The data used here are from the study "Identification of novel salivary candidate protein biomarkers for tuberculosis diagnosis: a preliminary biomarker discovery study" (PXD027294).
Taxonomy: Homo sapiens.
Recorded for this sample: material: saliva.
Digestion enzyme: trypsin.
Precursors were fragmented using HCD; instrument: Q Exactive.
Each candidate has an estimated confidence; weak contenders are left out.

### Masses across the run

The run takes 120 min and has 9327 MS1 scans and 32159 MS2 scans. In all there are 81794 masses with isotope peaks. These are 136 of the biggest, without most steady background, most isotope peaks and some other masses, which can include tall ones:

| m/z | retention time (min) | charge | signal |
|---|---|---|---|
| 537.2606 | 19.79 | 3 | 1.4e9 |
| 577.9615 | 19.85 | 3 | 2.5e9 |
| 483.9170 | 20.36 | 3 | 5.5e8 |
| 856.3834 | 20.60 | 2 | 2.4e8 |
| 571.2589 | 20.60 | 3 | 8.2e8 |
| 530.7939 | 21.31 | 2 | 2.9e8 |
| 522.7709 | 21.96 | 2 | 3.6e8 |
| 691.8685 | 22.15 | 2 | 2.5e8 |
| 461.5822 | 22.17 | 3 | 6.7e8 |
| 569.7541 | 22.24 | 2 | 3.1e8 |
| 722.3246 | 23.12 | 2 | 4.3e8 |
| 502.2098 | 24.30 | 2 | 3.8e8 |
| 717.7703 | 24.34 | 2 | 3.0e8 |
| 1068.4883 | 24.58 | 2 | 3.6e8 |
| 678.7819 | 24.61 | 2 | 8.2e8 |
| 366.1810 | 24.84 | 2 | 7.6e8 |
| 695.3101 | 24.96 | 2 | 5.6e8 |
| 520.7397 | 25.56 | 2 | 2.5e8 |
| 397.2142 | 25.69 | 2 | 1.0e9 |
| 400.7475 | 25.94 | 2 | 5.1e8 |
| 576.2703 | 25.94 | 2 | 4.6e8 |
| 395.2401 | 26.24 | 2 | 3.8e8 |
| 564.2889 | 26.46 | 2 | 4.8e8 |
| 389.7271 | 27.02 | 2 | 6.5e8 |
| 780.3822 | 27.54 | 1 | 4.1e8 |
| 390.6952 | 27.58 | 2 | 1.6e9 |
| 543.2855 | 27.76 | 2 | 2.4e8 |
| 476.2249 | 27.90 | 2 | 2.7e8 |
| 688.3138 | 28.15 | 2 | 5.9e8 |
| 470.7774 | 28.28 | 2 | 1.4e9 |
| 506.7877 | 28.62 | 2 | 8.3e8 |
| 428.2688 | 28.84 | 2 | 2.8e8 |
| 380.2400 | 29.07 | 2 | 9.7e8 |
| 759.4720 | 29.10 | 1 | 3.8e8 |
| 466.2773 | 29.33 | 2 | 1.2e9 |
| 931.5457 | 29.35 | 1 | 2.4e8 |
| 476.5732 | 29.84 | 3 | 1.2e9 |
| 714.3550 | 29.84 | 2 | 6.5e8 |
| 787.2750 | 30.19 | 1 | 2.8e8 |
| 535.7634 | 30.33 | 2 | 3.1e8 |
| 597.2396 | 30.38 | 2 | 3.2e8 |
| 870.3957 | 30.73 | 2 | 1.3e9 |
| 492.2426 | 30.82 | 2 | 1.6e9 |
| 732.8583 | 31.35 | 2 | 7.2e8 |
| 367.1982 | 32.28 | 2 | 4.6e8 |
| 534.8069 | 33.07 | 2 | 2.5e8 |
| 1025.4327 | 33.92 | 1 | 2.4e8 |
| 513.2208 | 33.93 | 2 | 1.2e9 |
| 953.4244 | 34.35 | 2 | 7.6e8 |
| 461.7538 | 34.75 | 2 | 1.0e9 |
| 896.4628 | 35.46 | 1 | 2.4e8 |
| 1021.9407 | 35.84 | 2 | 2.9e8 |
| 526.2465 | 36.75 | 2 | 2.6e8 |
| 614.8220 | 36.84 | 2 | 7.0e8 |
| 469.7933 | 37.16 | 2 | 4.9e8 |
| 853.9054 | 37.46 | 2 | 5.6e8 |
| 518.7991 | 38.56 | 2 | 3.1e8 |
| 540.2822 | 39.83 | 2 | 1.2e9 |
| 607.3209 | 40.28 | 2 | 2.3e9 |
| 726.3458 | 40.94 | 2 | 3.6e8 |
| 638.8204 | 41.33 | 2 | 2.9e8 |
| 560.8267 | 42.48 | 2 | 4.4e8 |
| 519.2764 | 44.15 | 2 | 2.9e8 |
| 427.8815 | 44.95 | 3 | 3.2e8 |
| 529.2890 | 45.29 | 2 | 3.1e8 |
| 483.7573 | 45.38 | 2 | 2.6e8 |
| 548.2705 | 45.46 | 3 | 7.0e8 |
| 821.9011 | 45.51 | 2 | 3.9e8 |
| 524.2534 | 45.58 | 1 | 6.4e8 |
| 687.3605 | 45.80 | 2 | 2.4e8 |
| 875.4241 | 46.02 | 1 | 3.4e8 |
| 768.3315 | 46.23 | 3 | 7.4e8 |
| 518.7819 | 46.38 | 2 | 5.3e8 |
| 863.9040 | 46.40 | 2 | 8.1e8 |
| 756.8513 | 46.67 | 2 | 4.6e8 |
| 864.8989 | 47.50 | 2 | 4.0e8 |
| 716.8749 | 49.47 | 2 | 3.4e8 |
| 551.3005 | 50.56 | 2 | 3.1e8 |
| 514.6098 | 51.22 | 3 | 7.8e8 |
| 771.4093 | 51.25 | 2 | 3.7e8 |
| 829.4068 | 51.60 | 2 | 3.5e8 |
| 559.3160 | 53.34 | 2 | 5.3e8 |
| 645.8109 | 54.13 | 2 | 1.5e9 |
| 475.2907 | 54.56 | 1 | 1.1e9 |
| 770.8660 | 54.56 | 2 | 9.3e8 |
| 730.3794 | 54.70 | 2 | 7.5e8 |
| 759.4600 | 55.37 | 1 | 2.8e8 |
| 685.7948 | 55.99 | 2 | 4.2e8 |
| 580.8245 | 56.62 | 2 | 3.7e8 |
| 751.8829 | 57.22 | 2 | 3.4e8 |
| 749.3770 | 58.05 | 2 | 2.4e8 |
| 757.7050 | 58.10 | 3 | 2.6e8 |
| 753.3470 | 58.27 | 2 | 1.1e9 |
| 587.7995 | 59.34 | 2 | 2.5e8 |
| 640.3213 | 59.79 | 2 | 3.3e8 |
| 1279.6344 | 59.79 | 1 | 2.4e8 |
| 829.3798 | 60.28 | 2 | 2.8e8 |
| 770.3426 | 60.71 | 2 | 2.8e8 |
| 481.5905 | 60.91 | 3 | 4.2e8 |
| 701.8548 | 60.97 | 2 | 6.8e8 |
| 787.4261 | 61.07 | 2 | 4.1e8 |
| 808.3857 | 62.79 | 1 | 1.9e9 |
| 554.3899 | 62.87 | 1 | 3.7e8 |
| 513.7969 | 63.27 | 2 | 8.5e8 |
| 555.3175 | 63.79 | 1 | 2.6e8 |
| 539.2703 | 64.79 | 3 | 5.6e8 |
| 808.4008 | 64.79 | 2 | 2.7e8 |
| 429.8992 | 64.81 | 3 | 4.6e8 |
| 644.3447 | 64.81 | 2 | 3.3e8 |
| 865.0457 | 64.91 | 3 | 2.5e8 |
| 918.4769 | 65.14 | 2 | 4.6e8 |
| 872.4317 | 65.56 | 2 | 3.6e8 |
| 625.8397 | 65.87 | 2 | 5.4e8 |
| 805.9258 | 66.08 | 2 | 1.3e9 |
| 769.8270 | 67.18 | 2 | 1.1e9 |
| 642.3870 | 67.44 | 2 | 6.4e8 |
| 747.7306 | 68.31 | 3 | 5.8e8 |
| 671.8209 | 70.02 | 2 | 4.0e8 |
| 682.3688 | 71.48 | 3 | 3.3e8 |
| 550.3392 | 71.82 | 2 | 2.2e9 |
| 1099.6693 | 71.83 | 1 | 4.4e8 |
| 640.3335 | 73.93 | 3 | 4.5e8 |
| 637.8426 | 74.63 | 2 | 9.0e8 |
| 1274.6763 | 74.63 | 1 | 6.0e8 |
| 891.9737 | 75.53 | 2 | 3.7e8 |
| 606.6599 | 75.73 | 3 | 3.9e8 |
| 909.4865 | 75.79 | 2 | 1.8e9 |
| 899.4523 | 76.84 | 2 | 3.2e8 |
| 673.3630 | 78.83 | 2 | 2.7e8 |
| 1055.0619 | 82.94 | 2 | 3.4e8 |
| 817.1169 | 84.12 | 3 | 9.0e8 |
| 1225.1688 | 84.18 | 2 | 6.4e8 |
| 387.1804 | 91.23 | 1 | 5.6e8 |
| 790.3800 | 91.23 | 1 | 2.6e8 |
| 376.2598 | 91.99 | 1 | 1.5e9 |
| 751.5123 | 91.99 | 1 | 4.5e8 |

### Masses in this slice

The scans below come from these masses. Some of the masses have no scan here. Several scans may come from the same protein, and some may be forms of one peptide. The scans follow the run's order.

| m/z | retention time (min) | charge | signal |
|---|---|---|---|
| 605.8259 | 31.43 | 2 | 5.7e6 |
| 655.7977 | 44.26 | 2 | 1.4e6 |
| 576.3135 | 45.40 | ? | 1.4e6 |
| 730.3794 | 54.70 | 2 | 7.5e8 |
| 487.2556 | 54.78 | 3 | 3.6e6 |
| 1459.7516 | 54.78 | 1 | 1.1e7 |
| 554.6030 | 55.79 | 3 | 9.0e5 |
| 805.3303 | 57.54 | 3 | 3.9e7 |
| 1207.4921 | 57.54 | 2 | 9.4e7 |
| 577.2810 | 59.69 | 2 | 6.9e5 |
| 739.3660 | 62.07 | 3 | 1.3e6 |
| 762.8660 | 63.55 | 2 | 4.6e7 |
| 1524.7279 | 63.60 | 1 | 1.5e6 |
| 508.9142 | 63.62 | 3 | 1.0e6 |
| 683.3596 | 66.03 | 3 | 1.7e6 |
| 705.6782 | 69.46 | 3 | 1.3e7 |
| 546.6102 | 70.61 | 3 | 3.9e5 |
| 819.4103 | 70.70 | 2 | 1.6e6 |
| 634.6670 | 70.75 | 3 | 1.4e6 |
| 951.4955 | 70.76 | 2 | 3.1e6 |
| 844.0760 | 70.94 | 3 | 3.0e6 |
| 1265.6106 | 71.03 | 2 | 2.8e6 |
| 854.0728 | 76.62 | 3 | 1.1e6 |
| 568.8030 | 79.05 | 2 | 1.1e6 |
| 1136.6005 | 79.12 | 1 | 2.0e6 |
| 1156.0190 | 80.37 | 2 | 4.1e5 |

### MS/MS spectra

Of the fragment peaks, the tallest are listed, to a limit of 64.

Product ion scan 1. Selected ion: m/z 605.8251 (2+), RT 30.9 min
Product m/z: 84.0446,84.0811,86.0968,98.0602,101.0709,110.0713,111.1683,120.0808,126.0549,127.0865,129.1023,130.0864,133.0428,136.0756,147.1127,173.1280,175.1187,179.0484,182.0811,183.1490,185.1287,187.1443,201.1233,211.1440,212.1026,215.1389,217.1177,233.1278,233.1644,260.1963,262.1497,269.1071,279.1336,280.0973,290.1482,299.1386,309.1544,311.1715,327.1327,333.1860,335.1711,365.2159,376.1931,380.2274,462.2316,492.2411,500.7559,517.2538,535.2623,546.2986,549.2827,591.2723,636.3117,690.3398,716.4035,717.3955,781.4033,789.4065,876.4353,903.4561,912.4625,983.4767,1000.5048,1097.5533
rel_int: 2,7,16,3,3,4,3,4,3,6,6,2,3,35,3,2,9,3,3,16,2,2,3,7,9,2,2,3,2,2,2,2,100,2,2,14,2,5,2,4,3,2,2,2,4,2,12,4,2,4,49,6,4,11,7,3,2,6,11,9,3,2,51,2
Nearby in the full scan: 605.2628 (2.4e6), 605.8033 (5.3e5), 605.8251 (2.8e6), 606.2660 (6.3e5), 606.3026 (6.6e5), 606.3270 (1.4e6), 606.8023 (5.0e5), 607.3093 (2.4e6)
Labelled peaks: 175.1187 y1 +R, 333.1860 y3 +SA, 462.2316 y4 +E, 591.2723 y5 +E, 690.3398 y6 +V, 789.4065 y7 +V, 903.4561 y8 +N, 1000.5048 y9 +P, 500.7559 y9²⁺, 1097.5533 y10 +P, 549.2827 y10²⁺, 211.1440 b2 +LP, 983.4767 y9-NH3, 492.2411 y9-NH3²⁺, 183.1490 a2, 212.1026 internal-PN, 309.1544 internal-PPN, 311.1715 internal-PNV, 84.0446 Imm-E-H2O, 86.0968 Imm-L/I
Candidates: {"LPPNVVEESAR": "99%"}
Protein: Alpha-2-macroglobulin (A2M, P01023)

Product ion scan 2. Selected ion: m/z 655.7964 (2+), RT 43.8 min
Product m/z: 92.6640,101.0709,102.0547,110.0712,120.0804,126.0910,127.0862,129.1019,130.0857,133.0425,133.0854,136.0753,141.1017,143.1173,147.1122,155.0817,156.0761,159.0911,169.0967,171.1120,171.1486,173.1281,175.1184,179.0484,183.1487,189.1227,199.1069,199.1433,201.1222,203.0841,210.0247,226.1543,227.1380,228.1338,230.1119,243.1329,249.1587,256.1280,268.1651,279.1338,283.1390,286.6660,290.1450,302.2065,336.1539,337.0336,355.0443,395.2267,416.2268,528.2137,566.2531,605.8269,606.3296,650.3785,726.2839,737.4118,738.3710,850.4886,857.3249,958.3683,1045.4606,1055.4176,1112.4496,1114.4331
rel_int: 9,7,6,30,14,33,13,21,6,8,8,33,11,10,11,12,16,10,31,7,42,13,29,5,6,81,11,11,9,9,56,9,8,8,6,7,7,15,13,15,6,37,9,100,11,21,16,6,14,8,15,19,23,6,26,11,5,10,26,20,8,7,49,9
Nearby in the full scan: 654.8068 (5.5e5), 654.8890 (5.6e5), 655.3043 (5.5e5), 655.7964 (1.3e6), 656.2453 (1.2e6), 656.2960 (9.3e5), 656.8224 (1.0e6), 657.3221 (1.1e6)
Labelled peaks: 175.1184 y1 +R, 290.1450 y2 +D, 566.2531 y4 +FE, 726.2839 y5 +C(+57.02), 857.3249 y6 +M, 958.3683 y7 +T, 1055.4176 y8 +P, 528.2137 y8²⁺, 1112.4496 y9 +G, 199.1433 b2 +VV, 171.1486 a2, 256.1280 internal-GPT, 102.0547 Imm-E, 120.0804 Imm-F, 133.0425 Imm-C(cam)
Candidates: {"VVGPTMC(+57.02)FEDR": "99%"}
Protein: Protein FAM3D (FAM3D, Q96BQ1)

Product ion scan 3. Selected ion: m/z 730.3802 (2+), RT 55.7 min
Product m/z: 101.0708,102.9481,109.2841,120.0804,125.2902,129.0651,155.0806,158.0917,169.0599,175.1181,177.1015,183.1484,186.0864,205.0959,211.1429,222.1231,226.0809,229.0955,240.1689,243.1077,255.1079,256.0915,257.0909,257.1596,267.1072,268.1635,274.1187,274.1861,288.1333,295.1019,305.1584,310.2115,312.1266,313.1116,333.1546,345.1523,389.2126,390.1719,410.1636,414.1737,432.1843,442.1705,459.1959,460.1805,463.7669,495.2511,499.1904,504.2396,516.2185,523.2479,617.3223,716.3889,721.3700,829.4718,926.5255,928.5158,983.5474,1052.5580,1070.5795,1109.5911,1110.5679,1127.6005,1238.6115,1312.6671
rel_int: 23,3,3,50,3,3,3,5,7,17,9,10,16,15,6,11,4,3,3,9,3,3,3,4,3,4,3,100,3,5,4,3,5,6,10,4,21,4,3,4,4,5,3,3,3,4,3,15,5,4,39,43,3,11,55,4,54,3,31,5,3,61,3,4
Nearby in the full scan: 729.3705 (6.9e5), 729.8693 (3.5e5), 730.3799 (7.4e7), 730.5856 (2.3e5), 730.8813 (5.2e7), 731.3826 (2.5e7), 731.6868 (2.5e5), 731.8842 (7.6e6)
Labelled peaks: 175.1181 y1 +R, 274.1861 y2 +V, 389.2126 y3 +D, 504.2396 y4 +D, 617.3223 y5 +L, 716.3889 y6 +V, 829.4718 y7 +I, 926.5255 y8 +P, 463.7669 y8²⁺, 983.5474 y9 +G, 1070.5795 y10 +S, 1127.6005 y11 +G, 205.0959 b2 +FG, 333.1546 b3 +Q, 390.1719 b4 +G, 158.0917 y1-NH3, 257.1596 y2-NH3, 1109.5911 y11-H2O, 1110.5679 y11-NH3, 459.1959 b5-H2O, 460.1805 b5-NH3, 516.2185 b6-H2O, 177.1015 a2, 305.1584 a3, 721.3700 prec-H2O²⁺, 155.0806 internal-GP, 183.1484 internal-PI-CO, 186.0864 internal-GQ, 211.1429 internal-PI, 243.1077 internal-GQG, 268.1635 internal-GPI, 310.2115 internal-PIV, 101.0708 Imm-Q, 120.0804 Imm-F
Candidates: {"FGQGSGPIVLDDVR": "99%"}
Protein: Scavenger receptor cysteine-rich domain-containing protein DMBT1 (DMBT1, Q9UGM3)

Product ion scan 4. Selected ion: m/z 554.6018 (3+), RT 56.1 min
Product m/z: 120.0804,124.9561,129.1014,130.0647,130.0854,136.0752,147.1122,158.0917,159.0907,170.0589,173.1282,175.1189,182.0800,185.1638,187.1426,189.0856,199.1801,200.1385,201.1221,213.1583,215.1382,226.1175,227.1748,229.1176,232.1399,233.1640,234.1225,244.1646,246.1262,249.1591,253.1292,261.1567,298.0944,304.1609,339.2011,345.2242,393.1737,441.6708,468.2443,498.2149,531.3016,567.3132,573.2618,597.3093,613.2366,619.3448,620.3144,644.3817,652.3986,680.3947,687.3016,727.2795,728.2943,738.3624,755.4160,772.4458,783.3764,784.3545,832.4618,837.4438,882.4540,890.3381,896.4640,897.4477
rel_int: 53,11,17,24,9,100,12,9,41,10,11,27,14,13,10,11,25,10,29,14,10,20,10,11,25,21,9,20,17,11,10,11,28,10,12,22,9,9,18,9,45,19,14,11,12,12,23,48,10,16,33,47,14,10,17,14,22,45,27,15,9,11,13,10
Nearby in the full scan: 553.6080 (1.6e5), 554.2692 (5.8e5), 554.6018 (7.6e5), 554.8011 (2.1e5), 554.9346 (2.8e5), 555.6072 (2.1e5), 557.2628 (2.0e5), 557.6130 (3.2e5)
Labelled peaks: 175.1189 y1 +R, 232.1399 y2 +G, 345.2242 y3 +L, 531.3016 y4 +W, 644.3817 y5 +L, 772.4458 y6 +Q, 298.0944 b2 +HC(+57.02), 498.2149 b4 +IS, 613.2366 b5 +D, 727.2795 b6 +N, 890.3381 b7 +Y, 158.0917 y1-NH3, 755.4160 y6-NH3, 393.1737 b3-H2O, 136.0752 Imm-Y, 159.0907 Imm-W
Candidates: {"HC(+57.02)ISDNYQLWLGR": "99%"}
Protein: Kallikrein-1 (KLK1, P06870)

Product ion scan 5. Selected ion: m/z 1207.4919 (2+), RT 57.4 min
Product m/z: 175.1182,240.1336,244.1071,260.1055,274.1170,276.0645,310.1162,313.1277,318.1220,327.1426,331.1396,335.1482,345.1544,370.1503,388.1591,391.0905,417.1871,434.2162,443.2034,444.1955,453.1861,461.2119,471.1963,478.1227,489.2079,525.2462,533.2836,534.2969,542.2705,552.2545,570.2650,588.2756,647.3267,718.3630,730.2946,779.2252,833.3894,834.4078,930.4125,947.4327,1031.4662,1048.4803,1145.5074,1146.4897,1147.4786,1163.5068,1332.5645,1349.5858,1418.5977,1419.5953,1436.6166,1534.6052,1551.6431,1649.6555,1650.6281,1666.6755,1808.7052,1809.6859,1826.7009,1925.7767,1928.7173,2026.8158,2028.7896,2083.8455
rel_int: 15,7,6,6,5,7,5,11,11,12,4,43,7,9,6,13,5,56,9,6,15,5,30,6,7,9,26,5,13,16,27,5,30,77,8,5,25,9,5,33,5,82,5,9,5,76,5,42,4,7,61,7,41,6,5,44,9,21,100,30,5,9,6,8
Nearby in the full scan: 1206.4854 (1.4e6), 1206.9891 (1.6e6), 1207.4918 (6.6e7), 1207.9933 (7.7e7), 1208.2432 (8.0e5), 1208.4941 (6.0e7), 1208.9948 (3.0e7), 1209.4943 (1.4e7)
Labelled peaks: 175.1182 y1 +R, 335.1482 y2 +C(+57.02), 434.2162 y3 +V, 533.2836 y4 +V, 647.3267 y5 +N, 718.3630 y6 +A, 833.3894 y7 +D, 947.4327 y8 +N, 1048.4803 y9 +T, 1163.5068 y10 +D, 1349.5858 y11 +W, 1436.6166 y12 +S, 1551.6431 y13 +D, 1666.6755 y14 +D, 1826.7009 y15 +C(+57.02), 1925.7767 y16 +V, 2026.8158 y17 +T, 2083.8455 y18 +G, 331.1396 b3 +GSW, 388.1591 b4 +G, 489.2079 b5 +T, 588.2756 b6 +V, 318.1220 y2-NH3, 417.1871 y3-NH3, 930.4125 y8-NH3, 1146.4897 y10-NH3, 1332.5645 y11-NH3, 1418.5977 y12-H2O, 1419.5953 y12-NH3, 1534.6052 y13-NH3, 1649.6555 y14-NH3, 1808.7052 y15-H2O, 1809.6859 y15-NH3, 313.1277 b3-H2O, 370.1503 b4-H2O, 471.1963 b5-H2O, 570.2650 b6-H2O, 730.2946 b7-H2O, 461.2119 a5, 244.1071 internal-WG, 260.1055 internal-VC(+57.02), 274.1170 internal-SW, 276.0645 internal-C(+57.02)D, 327.1426 internal-WGT-H2O, 345.1544 internal-WGT, 391.0905 internal-C(+57.02)DD, 478.1227 internal-C(+57.02)DDS
Candidates: {"GSWGTVC(+57.02)DDSWDTNDANVVC(+57.02)R": "99%"}
Protein: Scavenger receptor cysteine-rich domain-containing protein DMBT1 (DMBT1, Q9UGM3)

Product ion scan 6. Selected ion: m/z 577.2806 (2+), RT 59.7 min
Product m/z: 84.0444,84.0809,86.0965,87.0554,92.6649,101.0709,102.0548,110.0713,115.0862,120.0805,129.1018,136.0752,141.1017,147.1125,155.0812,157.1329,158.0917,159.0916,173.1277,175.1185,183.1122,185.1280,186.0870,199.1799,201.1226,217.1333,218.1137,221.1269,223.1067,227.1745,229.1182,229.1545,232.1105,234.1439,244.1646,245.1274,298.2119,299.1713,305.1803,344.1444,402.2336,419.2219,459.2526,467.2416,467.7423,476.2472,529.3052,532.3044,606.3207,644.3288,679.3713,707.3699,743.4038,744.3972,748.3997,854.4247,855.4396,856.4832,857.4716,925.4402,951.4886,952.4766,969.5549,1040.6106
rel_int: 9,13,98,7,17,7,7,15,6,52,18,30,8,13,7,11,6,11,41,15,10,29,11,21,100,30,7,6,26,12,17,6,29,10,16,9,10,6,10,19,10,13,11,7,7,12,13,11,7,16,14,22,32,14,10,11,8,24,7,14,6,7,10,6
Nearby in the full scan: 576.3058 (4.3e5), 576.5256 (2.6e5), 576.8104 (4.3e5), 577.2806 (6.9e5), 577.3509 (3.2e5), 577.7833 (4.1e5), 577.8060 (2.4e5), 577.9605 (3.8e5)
Labelled peaks: 147.1125 y1 +K, 234.1439 y2 +S, 305.1803 y3 +A, 419.2219 y4 +N, 532.3044 y5 +I, 679.3713 y6 +F, 925.4402 y8 +DM, 229.1182 b2 +DL, 344.1444 b3 +D, 129.1018 y1-H2O, 201.1226 a2, 299.1713 internal-INA, 84.0809 Imm-K-NH3, 86.0965 Imm-L/I, 87.0554 Imm-N, 120.0805 Imm-F
Candidates: {"DLDMFINASK": "99%"}
Protein: Attractin (ATRN, O75882)

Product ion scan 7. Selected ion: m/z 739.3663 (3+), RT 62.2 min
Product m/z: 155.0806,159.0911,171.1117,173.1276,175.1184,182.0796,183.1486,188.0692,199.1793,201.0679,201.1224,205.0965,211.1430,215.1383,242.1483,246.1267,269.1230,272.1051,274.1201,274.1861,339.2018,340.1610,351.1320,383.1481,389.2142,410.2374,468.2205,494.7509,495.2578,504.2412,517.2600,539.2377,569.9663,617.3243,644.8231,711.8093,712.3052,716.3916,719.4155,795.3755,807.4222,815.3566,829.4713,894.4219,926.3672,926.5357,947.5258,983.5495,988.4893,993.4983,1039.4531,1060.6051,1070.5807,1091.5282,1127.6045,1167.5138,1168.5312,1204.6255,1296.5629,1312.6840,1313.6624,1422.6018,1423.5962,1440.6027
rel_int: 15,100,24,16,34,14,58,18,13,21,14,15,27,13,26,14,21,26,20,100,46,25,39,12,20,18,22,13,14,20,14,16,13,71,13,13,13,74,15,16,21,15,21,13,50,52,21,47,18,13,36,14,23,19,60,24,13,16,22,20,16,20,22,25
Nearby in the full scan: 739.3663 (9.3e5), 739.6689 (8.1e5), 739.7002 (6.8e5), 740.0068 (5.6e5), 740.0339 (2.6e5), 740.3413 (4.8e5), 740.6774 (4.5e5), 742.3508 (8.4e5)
Against scan 3, this peptide measures about 756.33 Da heavier. Shared peaks include scan 3's y4, y5, y6, y7, y8, y9, y10 and y11.
Labelled peaks: 175.1184 y1 +R, 274.1861 y2 +V, 389.2142 y3 +D, 504.2412 y4 +D, 617.3243 y5 +L, 716.3916 y6 +V, 829.4713 y7 +I, 926.5357 y8 +P, 983.5495 y9 +G, 1070.5807 y10 +S, 1127.6045 y11 +G, 1312.6840 y13 +GQ, 201.0679 b2-H2O, 272.1051 b3-H2O, 269.1230 internal-PGN, 340.1610 internal-APGN, 468.2205 internal-PGNAQ
Candidates: {"MSAPGNAQFGQGSGPIVLDDVR": "99%"}
Protein: Scavenger receptor cysteine-rich domain-containing protein DMBT1 (DMBT1, Q9UGM3)

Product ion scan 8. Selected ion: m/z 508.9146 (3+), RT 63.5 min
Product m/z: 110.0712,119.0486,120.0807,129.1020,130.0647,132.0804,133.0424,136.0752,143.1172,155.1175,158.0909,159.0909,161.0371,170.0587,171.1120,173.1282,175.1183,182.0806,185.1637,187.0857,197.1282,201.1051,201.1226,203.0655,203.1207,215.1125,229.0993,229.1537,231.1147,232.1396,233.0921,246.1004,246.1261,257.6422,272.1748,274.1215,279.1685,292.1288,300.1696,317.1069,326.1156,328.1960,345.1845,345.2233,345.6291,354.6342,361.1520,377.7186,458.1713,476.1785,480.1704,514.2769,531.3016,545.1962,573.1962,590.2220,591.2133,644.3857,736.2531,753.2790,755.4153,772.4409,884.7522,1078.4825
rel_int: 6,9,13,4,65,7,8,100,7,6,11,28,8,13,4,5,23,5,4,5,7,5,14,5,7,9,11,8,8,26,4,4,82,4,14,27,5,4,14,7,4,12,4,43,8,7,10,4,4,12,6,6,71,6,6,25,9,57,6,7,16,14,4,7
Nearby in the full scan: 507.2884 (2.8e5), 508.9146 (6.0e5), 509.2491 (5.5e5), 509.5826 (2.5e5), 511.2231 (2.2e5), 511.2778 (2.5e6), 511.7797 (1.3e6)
Against scan 4, the neutral mass is about 137.06 Da lighter. Shared peaks include that scan's y1, y2, y3, y4, y5 and y6. Shifted by that mass: that scan's b4 to 361.1520 (b3 here), b5 to 476.1785 (b4 here), b6 to 590.2220 (b5 here), b7 to 753.2790 (b6 here).
Labelled peaks: 175.1183 y1 +R, 232.1396 y2 +G, 345.2233 y3 +L, 531.3016 y4 +W, 644.3857 y5 +L, 772.4409 y6 +Q, 274.1215 b2 +C(+57.02)I, 361.1520 b3 +S, 476.1785 b4 +D, 590.2220 b5 +N, 753.2790 b6 +Y, 158.0909 y1-NH3, 215.1125 y2-NH3, 328.1960 y3-NH3, 514.2769 y4-NH3, 257.6422 y4-NH3²⁺, 755.4153 y6-NH3, 458.1713 b4-H2O, 573.1962 b5-NH3, 736.2531 b6-NH3, 133.0424 a1, 246.1261 a2, 143.1172 internal-LG-CO, 171.1120 internal-LG, 173.1282 internal-IS-CO, 201.1226 internal-IS, 203.0655 internal-SD, 272.1748 internal-LW-CO, 292.1288 internal-YQ, 300.1696 internal-LW, 317.1069 internal-SDN, 480.1704 internal-SDNY, 136.0752 Imm-Y, 159.0909 Imm-W
Candidates: {"C(+57.02)ISDNYQLWLGR": "99%"}
Protein: Kallikrein-1 (KLK1, P06870)

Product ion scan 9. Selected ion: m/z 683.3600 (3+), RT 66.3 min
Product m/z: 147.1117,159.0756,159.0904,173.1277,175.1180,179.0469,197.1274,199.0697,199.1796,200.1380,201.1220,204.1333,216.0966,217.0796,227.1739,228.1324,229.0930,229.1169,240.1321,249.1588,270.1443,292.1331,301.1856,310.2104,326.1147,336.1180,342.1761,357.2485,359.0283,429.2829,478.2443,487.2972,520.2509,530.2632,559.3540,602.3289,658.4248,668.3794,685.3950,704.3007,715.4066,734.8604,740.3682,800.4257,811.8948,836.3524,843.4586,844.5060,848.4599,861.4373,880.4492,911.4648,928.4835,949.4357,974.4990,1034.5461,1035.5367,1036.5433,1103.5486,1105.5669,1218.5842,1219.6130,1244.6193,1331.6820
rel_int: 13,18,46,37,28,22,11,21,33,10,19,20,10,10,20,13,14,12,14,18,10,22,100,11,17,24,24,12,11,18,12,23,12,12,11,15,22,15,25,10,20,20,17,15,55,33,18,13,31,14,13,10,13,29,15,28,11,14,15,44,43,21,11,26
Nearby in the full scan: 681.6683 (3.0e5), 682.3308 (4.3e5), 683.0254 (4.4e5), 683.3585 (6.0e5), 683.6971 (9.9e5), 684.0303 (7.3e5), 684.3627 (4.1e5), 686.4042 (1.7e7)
Labelled peaks: 147.1117 y1 +K, 204.1333 y2 +G, 301.1856 y3 +P, 429.2829 y4 +K, 685.3950 y6 +QQ, 848.4599 y7 +Y, 1034.5461 y8 +W, 880.4492 y15²⁺, 159.0756 b2 +AS, 478.2443 b9²⁺, 668.3794 y6-NH3, 520.2509 internal-LGWY, 159.0904 Imm-W
Candidates: {"ASQGIRNDLGWYQQKPGK via the M+2 peak": "99%"}
Protein: Immunoglobulin kappa variable 1-6 (IGKV1-6, A0A0C4DH72) (or a close relative)

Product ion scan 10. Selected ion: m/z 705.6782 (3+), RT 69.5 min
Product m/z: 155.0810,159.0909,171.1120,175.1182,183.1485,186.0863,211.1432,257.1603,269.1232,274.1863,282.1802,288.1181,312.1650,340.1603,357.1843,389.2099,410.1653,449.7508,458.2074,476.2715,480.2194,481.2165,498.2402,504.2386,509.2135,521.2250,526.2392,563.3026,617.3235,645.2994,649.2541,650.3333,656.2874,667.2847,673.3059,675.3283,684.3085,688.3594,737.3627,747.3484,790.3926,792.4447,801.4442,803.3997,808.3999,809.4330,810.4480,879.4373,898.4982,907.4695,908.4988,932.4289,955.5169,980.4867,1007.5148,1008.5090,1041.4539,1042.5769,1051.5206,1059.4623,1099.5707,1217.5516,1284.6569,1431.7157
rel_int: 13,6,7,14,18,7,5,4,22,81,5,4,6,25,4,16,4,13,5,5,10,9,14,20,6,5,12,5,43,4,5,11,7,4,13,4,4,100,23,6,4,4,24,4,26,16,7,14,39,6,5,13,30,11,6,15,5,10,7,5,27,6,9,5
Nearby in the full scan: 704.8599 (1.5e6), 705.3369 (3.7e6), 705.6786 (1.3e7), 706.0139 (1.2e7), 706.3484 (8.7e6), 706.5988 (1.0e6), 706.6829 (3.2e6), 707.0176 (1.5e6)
Labelled peaks: 175.1182 y1 +R, 274.1863 y2 +V, 389.2099 y3 +D, 504.2386 y4 +D, 617.3235 y5 +L, 688.3594 y6 +A, 801.4442 y7 +I, 898.4982 y8 +P, 449.7508 y8²⁺, 955.5169 y9 +G, 1099.5707 y11 +GS, 1284.6569 y13 +GQ, 1431.7157 y14 +F, 684.3085 b7, 257.1603 y2-NH3, 410.1653 b5-NH3, 480.2194 b6-H2O, 667.2847 b7-NH3, 155.0810 internal-PG, 183.1485 internal-PI-CO, 186.0863 internal-NA, 211.1432 internal-PI, 269.1232 internal-PGN, 282.1802 internal-PIA, 340.1603 internal-APGN, 526.2392 internal-PGNAW, 673.3059 internal-PGNAWF, 159.0909 Imm-W
Candidates: {"SAPGNAWFGQGSGPIALDDVR": "99%"}
Protein: Scavenger receptor cysteine-rich domain-containing protein DMBT1 (DMBT1, Q9UGM3)

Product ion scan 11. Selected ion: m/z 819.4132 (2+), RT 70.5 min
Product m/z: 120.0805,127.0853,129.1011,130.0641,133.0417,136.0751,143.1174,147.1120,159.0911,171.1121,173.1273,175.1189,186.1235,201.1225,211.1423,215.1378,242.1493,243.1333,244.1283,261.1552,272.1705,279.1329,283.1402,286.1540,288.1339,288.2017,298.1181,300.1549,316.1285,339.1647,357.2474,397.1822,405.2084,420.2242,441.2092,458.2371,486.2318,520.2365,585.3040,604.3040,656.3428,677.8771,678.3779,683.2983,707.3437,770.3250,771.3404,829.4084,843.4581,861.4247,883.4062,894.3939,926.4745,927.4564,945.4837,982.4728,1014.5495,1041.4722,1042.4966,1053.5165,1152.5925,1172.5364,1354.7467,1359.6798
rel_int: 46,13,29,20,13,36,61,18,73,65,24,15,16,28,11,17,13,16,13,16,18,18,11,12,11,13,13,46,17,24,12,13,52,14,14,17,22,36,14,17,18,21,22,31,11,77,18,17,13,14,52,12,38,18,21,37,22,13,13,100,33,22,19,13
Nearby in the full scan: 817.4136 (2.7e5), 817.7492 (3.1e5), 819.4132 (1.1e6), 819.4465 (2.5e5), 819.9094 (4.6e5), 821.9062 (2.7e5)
Labelled peaks: 147.1120 y1 +K, 261.1552 y2 +N, 405.2084 y4 +GS, 520.2365 y5 +D, 683.2983 y6 +Y, 770.3250 y7 +S, 883.4062 y8 +I, 982.4728 y9 +V, 1053.5165 y10 +A, 1152.5925 y11 +V, 171.1121 b2 +GL, 300.1549 b3 +E, 486.2318 b4 +W, 585.3040 b5 +V, 656.3428 b6 +A, 129.1011 y1-H2O, 244.1283 y2-NH3, 1359.6798 b13-H2O, 143.1174 a2, 458.2371 a4, 173.1273 internal-IS-CO, 201.1225 internal-IS, 215.1378 internal-LE-CO, 243.1333 internal-LE, 286.1540 internal-WV, 288.1339 internal-EW-CO, 298.1181 internal-EW-H2O, 316.1285 internal-EW, 136.0751 Imm-Y, 159.0911 Imm-W
Candidates: {"GLEWVAVISYDGSNK": "99%"}
Protein: Immunoglobulin heavy variable 3-30-5 (IGHV3-30-5, P0DP03) (or a close relative)

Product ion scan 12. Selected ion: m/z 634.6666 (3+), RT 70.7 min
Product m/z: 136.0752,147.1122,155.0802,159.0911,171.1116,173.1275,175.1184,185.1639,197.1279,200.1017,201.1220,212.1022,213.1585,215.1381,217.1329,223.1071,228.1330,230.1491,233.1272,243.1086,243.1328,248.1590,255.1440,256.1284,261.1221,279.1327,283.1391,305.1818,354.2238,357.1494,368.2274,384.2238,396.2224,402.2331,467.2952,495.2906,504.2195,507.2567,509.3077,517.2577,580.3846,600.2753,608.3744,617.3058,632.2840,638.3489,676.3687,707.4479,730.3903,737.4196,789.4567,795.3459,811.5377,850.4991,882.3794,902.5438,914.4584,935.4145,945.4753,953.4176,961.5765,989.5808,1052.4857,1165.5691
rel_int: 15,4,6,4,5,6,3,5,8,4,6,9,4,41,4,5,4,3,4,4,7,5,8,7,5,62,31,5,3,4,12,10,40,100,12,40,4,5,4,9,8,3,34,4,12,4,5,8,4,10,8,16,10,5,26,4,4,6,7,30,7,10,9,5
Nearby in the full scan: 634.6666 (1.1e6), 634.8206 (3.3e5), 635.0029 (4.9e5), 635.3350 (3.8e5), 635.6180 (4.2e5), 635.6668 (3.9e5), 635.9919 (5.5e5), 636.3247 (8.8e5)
Labelled peaks: 147.1122 y1 +K, 248.1590 y2 +T, 305.1818 y3 +G, 402.2331 y4 +P, 517.2577 y5 +D, 632.2840 y6 +D, 795.3459 y7 +Y, 882.3794 y8 +S, 953.4176 y9 +A, 1052.4857 y10 +V, 1165.5691 y11 +L, 243.1328 b2 +EI, 638.3489 b7, 737.4196 b8 +V, 850.4991 b9 +L, 230.1491 y2-H2O, 384.2238 y4-H2O, 935.4145 y9-H2O, 507.2567 b6-H2O, 215.1381 a2, 155.0802 internal-PG, 171.1116 internal-VA, 185.1639 internal-LV-CO, 212.1022 internal-PGG, 213.1585 internal-LV, 256.1284 internal-PGT, 283.1391 internal-PGGA, 396.2224 internal-PGGAL, 495.2906 internal-PGGALV, 136.0752 Imm-Y
Candidates: {"EIPGGALVLVASYDDPGTK": "99%"}
Protein: Protein FAM3D (FAM3D, Q96BQ1)

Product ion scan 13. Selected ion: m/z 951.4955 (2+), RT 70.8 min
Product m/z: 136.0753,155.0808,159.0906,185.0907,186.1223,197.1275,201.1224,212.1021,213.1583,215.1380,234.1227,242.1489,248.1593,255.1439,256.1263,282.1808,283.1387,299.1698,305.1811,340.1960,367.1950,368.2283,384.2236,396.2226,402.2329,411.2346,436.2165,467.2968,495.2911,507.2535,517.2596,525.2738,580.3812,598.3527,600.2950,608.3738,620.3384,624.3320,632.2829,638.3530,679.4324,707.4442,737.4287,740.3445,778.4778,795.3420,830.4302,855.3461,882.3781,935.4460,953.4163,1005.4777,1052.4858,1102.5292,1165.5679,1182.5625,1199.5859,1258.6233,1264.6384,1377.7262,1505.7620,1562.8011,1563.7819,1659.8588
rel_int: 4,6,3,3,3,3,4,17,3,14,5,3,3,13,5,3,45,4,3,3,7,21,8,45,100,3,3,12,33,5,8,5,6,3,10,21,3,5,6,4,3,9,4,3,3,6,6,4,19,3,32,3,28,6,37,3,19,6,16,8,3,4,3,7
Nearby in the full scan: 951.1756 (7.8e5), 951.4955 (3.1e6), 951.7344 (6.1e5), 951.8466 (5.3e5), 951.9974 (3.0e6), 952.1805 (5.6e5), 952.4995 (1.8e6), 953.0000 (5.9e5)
The same neutral mass as scan 12, at another charge and at about the same time. Recurring here: that scan's y4, y5, y6, y7, y8, y9, y10 and y11.
Labelled peaks: 248.1593 y2 +TK, 305.1811 y3 +G, 402.2329 y4 +P, 517.2596 y5 +D, 632.2829 y6 +D, 795.3420 y7 +Y, 882.3781 y8 +S, 953.4163 y9 +A, 1052.4858 y10 +V, 1165.5679 y11 +L, 1264.6384 y12 +V, 1377.7262 y13 +L, 1562.8011 y16 +GGA, 1659.8588 y17 +P, 830.4302 y17²⁺, 638.3530 b7, 384.2236 y4-H2O, 436.2165 b5-H2O, 507.2535 b6-H2O, 620.3384 b7-H2O, 215.1380 a2, 155.0808 internal-PG, 212.1021 internal-PGG, 213.1583 internal-LV, 242.1489 internal-GAL, 256.1263 internal-PGT, 283.1387 internal-PGGA, 299.1698 internal-GGAL, 396.2226 internal-PGGAL, 495.2911 internal-PGGALV, 136.0753 Imm-Y
Candidates: {"EIPGGALVLVASYDDPGTK": "99%"}
Protein: Protein FAM3D (FAM3D, Q96BQ1)

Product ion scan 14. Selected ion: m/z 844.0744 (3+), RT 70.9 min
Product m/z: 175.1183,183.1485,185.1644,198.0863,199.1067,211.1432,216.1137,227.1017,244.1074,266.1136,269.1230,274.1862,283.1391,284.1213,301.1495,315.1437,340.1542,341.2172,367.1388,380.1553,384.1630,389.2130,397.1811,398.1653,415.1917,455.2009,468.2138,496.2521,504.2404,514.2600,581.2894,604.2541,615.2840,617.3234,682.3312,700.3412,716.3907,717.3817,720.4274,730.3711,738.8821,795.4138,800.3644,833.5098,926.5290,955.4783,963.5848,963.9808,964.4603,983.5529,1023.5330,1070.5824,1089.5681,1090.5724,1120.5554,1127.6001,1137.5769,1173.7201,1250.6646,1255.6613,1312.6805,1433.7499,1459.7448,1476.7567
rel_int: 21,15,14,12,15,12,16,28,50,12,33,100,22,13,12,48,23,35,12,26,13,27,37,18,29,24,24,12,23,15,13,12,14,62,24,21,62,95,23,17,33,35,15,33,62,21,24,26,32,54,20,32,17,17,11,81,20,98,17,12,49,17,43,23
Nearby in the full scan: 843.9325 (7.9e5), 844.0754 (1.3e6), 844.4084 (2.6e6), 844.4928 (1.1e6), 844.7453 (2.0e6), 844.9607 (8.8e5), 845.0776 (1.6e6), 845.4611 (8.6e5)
Relative to scan 7, the neutral mass is about 314.12 Da heavier. Recurring here: that scan's y4, y5, y6, y8, y9, y10, y11 and y13.
Labelled peaks: 175.1183 y1 +R, 274.1862 y2 +V, 389.2130 y3 +D, 504.2404 y4 +D, 617.3234 y5 +L, 716.3907 y6 +V, 926.5290 y8 +PI, 983.5529 y9 +G, 1070.5824 y10 +S, 1127.6001 y11 +G, 1255.6613 y12 +Q, 1312.6805 y13 +G, 1459.7448 y14 +F, 730.3711 y14²⁺, 963.9808 y19²⁺, 244.1074 b2 +GW, 315.1437 b3 +A, 604.2541 b6 +MSA, 955.4783 y19-NH3²⁺, 216.1137 a2, 183.1485 internal-PI-CO, 211.1432 internal-PI, 269.1230 internal-PGN, 615.2840 internal-PGNAQF
Candidates: {"GWAMSAPGNAQFGQGSGPIVLDDVR": "99%"}
Protein: Scavenger receptor cysteine-rich domain-containing protein DMBT1 (DMBT1, Q9UGM3)

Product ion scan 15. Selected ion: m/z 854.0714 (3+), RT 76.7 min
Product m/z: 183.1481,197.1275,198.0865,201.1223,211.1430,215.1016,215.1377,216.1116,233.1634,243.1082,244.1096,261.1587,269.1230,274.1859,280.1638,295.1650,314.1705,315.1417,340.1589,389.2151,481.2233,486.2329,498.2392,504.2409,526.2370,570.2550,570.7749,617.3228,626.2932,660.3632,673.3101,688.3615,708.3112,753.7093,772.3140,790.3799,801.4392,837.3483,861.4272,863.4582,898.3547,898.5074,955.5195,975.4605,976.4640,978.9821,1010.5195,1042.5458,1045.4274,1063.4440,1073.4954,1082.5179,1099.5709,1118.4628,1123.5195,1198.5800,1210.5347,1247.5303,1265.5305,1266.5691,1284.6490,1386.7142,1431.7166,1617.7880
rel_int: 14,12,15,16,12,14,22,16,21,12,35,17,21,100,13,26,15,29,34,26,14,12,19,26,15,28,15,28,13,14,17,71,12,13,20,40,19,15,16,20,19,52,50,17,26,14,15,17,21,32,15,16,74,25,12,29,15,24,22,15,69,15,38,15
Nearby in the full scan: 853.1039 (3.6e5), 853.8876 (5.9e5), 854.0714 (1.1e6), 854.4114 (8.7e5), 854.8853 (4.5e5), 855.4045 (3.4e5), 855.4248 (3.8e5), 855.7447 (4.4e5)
Compared with scan 10, the neutral mass is about 445.18 Da heavier. Recurring here: scan 10's y5, y6, y7, y8, y9, y11, y13 and y14.
Labelled peaks: 274.1859 y2 +VR, 389.2151 y3 +D, 504.2409 y4 +D, 617.3228 y5 +L, 688.3615 y6 +A, 801.4392 y7 +I, 898.5074 y8 +P, 955.5195 y9 +G, 1042.5458 y10 +S, 1099.5709 y11 +G, 1284.6490 y13 +GQ, 1431.7166 y14 +F, 1617.7880 y15 +W, 978.9821 y19²⁺, 1123.5195 y22²⁺ +MSA, 244.1096 b2 +GW, 315.1417 b3 +A, 486.2329 y4-H2O, 216.1116 a2, 183.1481 internal-PI-CO, 211.1430 internal-PI, 215.1016 internal-DV, 243.1082 internal-GNA, 269.1230 internal-PGN, 340.1589 internal-APGN, 526.2370 internal-PGNAW, 673.3101 internal-PGNAWF
Candidates: {"GWAMSAPGNAWFGQGSGPIALDDVR": "99%"}
Protein: Scavenger receptor cysteine-rich domain-containing protein DMBT1 (DMBT1, Q9UGM3)

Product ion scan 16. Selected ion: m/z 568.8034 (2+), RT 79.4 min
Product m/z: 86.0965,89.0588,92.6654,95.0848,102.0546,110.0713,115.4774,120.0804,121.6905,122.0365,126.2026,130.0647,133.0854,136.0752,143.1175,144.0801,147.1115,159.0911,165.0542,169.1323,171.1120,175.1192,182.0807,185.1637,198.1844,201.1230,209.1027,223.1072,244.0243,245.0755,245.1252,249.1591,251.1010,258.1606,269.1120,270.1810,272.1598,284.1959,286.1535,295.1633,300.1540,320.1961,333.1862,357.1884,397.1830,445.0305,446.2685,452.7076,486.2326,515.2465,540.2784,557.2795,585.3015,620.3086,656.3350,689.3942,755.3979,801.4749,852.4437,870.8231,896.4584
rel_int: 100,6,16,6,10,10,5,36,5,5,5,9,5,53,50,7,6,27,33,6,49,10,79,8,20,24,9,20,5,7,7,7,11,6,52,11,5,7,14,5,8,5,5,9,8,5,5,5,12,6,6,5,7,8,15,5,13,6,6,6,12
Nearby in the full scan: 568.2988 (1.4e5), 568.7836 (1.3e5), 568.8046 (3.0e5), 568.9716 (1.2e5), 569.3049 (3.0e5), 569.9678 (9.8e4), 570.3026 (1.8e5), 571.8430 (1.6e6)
Against scan 11, the neutral mass is about 501.22 Da lighter. The peaks in common include scan 11's b2, b3, b4, b5 and b6. Shifted by that mass: scan 11's y6 to 182.0807 (y1 here), y7 to 269.1120 (y2 here).
Labelled peaks: 182.0807 y1 +Y, 269.1120 y2 +S, 171.1120 b2 +GL, 300.1540 b3 +E, 486.2326 b4 +W, 585.3015 b5 +V, 656.3350 b6 +A, 755.3979 b7 +V, 251.1010 y2-H2O, 143.1175 a2, 272.1598 a3, 201.1230 internal-IS, 258.1606 internal-WV-CO, 270.1810 internal-VAV, 284.1959 internal-AVI, 286.1535 internal-WV, 357.1884 internal-WVA, 86.0965 Imm-L/I, 102.0546 Imm-E, 136.0752 Imm-Y, 159.0911 Imm-W
Candidates: {"GLEWVAVISY": "99%"}
Protein: Immunoglobulin heavy variable 3-30-5 (IGHV3-30-5, P0DP03) (or a close relative)

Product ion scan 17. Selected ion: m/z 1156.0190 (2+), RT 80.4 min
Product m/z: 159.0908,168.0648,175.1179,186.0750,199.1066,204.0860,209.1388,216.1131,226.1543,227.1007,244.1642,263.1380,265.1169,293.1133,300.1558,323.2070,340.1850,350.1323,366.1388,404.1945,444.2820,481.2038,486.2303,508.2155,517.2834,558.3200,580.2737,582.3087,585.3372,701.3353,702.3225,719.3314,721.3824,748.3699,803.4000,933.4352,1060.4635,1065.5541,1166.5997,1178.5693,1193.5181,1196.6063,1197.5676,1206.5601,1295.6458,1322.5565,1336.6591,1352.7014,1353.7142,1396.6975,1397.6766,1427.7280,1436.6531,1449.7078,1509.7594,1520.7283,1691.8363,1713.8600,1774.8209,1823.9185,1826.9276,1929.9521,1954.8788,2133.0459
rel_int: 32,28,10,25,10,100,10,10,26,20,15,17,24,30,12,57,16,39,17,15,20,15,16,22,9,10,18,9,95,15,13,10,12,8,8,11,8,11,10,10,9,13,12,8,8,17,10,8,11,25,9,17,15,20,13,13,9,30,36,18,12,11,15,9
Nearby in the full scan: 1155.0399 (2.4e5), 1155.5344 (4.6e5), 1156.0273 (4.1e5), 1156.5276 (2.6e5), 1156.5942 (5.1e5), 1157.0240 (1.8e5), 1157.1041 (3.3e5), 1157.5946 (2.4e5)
Labelled peaks: 263.1380 y2 +PF, 585.3372 y5 +PPK, 933.4352 y8 +GC(+57.02)M, 1193.5181 y10 +ME, 1322.5565 y11 +E, 1774.8209 y15, 293.1133 b2 +YE, 350.1323 b3 +G, 265.1169 a2, 323.2070 internal-PPK, 340.1850 internal-PEL, 582.3087 internal-PELLE, 159.0908 Imm-W
Candidates: {"YEGWPELLEMEGC(+57.02)MPPKPF via the M+1 peak": "90%"}
Protein: Protein FAM3D (FAM3D, Q96BQ1)

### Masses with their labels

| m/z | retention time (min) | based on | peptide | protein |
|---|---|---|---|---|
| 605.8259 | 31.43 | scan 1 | LPPNVVEESAR | A2M |
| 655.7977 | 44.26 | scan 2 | VVGPTMC(+57.02)FEDR | FAM3D |
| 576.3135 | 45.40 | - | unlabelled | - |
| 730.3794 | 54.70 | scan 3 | FGQGSGPIVLDDVR | DMBT1 |
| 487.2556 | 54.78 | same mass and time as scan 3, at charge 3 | FGQGSGPIVLDDVR | DMBT1 |
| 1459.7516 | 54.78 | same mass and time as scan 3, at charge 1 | FGQGSGPIVLDDVR | DMBT1 |
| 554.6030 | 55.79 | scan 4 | HC(+57.02)ISDNYQLWLGR | KLK1 |
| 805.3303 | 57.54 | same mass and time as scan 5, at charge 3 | GSWGTVC(+57.02)DDSWDTNDANVVC(+57.02)R | DMBT1 |
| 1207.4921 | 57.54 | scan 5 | GSWGTVC(+57.02)DDSWDTNDANVVC(+57.02)R | DMBT1 |
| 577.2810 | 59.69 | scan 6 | DLDMFINASK | ATRN |
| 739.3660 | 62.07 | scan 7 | MSAPGNAQFGQGSGPIVLDDVR | DMBT1 |
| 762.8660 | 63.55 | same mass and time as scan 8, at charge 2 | C(+57.02)ISDNYQLWLGR | KLK1 |
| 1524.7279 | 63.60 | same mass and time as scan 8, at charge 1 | C(+57.02)ISDNYQLWLGR | KLK1 |
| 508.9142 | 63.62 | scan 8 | C(+57.02)ISDNYQLWLGR | KLK1 |
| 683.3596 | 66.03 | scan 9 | ASQGIRNDLGWYQQKPGK via the M+2 peak | IGKV1-6 (or a close relative) |
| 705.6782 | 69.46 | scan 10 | SAPGNAWFGQGSGPIALDDVR | DMBT1 |
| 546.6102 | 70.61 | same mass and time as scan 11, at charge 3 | GLEWVAVISYDGSNK | IGHV3-30-5 (or a close relative) |
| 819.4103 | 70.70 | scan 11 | GLEWVAVISYDGSNK | IGHV3-30-5 (or a close relative) |
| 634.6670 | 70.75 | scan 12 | EIPGGALVLVASYDDPGTK | FAM3D |
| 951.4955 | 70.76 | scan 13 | EIPGGALVLVASYDDPGTK | FAM3D |
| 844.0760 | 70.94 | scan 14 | GWAMSAPGNAQFGQGSGPIVLDDVR | DMBT1 |
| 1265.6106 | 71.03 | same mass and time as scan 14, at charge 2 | GWAMSAPGNAQFGQGSGPIVLDDVR | DMBT1 |
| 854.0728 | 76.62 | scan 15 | GWAMSAPGNAWFGQGSGPIALDDVR | DMBT1 |
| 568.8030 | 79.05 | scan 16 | GLEWVAVISY | IGHV3-30-5 (or a close relative) |
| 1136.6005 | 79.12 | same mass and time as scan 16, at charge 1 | GLEWVAVISY | IGHV3-30-5 (or a close relative) |
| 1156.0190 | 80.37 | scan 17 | YEGWPELLEMEGC(+57.02)MPPKPF via the M+1 peak | FAM3D |

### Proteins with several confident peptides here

- Scans 2, 12, 13 and 17: 3 peptides of Protein FAM3D (FAM3D, Q96BQ1). These scans cover residues 77-87, 135-153 and 206-224 of its 224 residues.
- Scans 3, 5, 7, 10, 14 and 15: 6 peptides of Scavenger receptor cysteine-rich domain-containing protein DMBT1 (DMBT1, Q9UGM3). These scans cover residues 121-141, 146-170 and 278-302 of its 2413 residues.
- Scans 4 and 8: 2 peptides of Kallikrein-1 (KLK1, P06870). These scans cover residues 65-77 of its 262 residues.
- Scans 11 and 16: 2 peptides of Immunoglobulin heavy variable 3-30-5 (IGHV3-30-5, P0DP03). These scans cover residues 63-77 of its 117 residues. Each could also come from a close relative.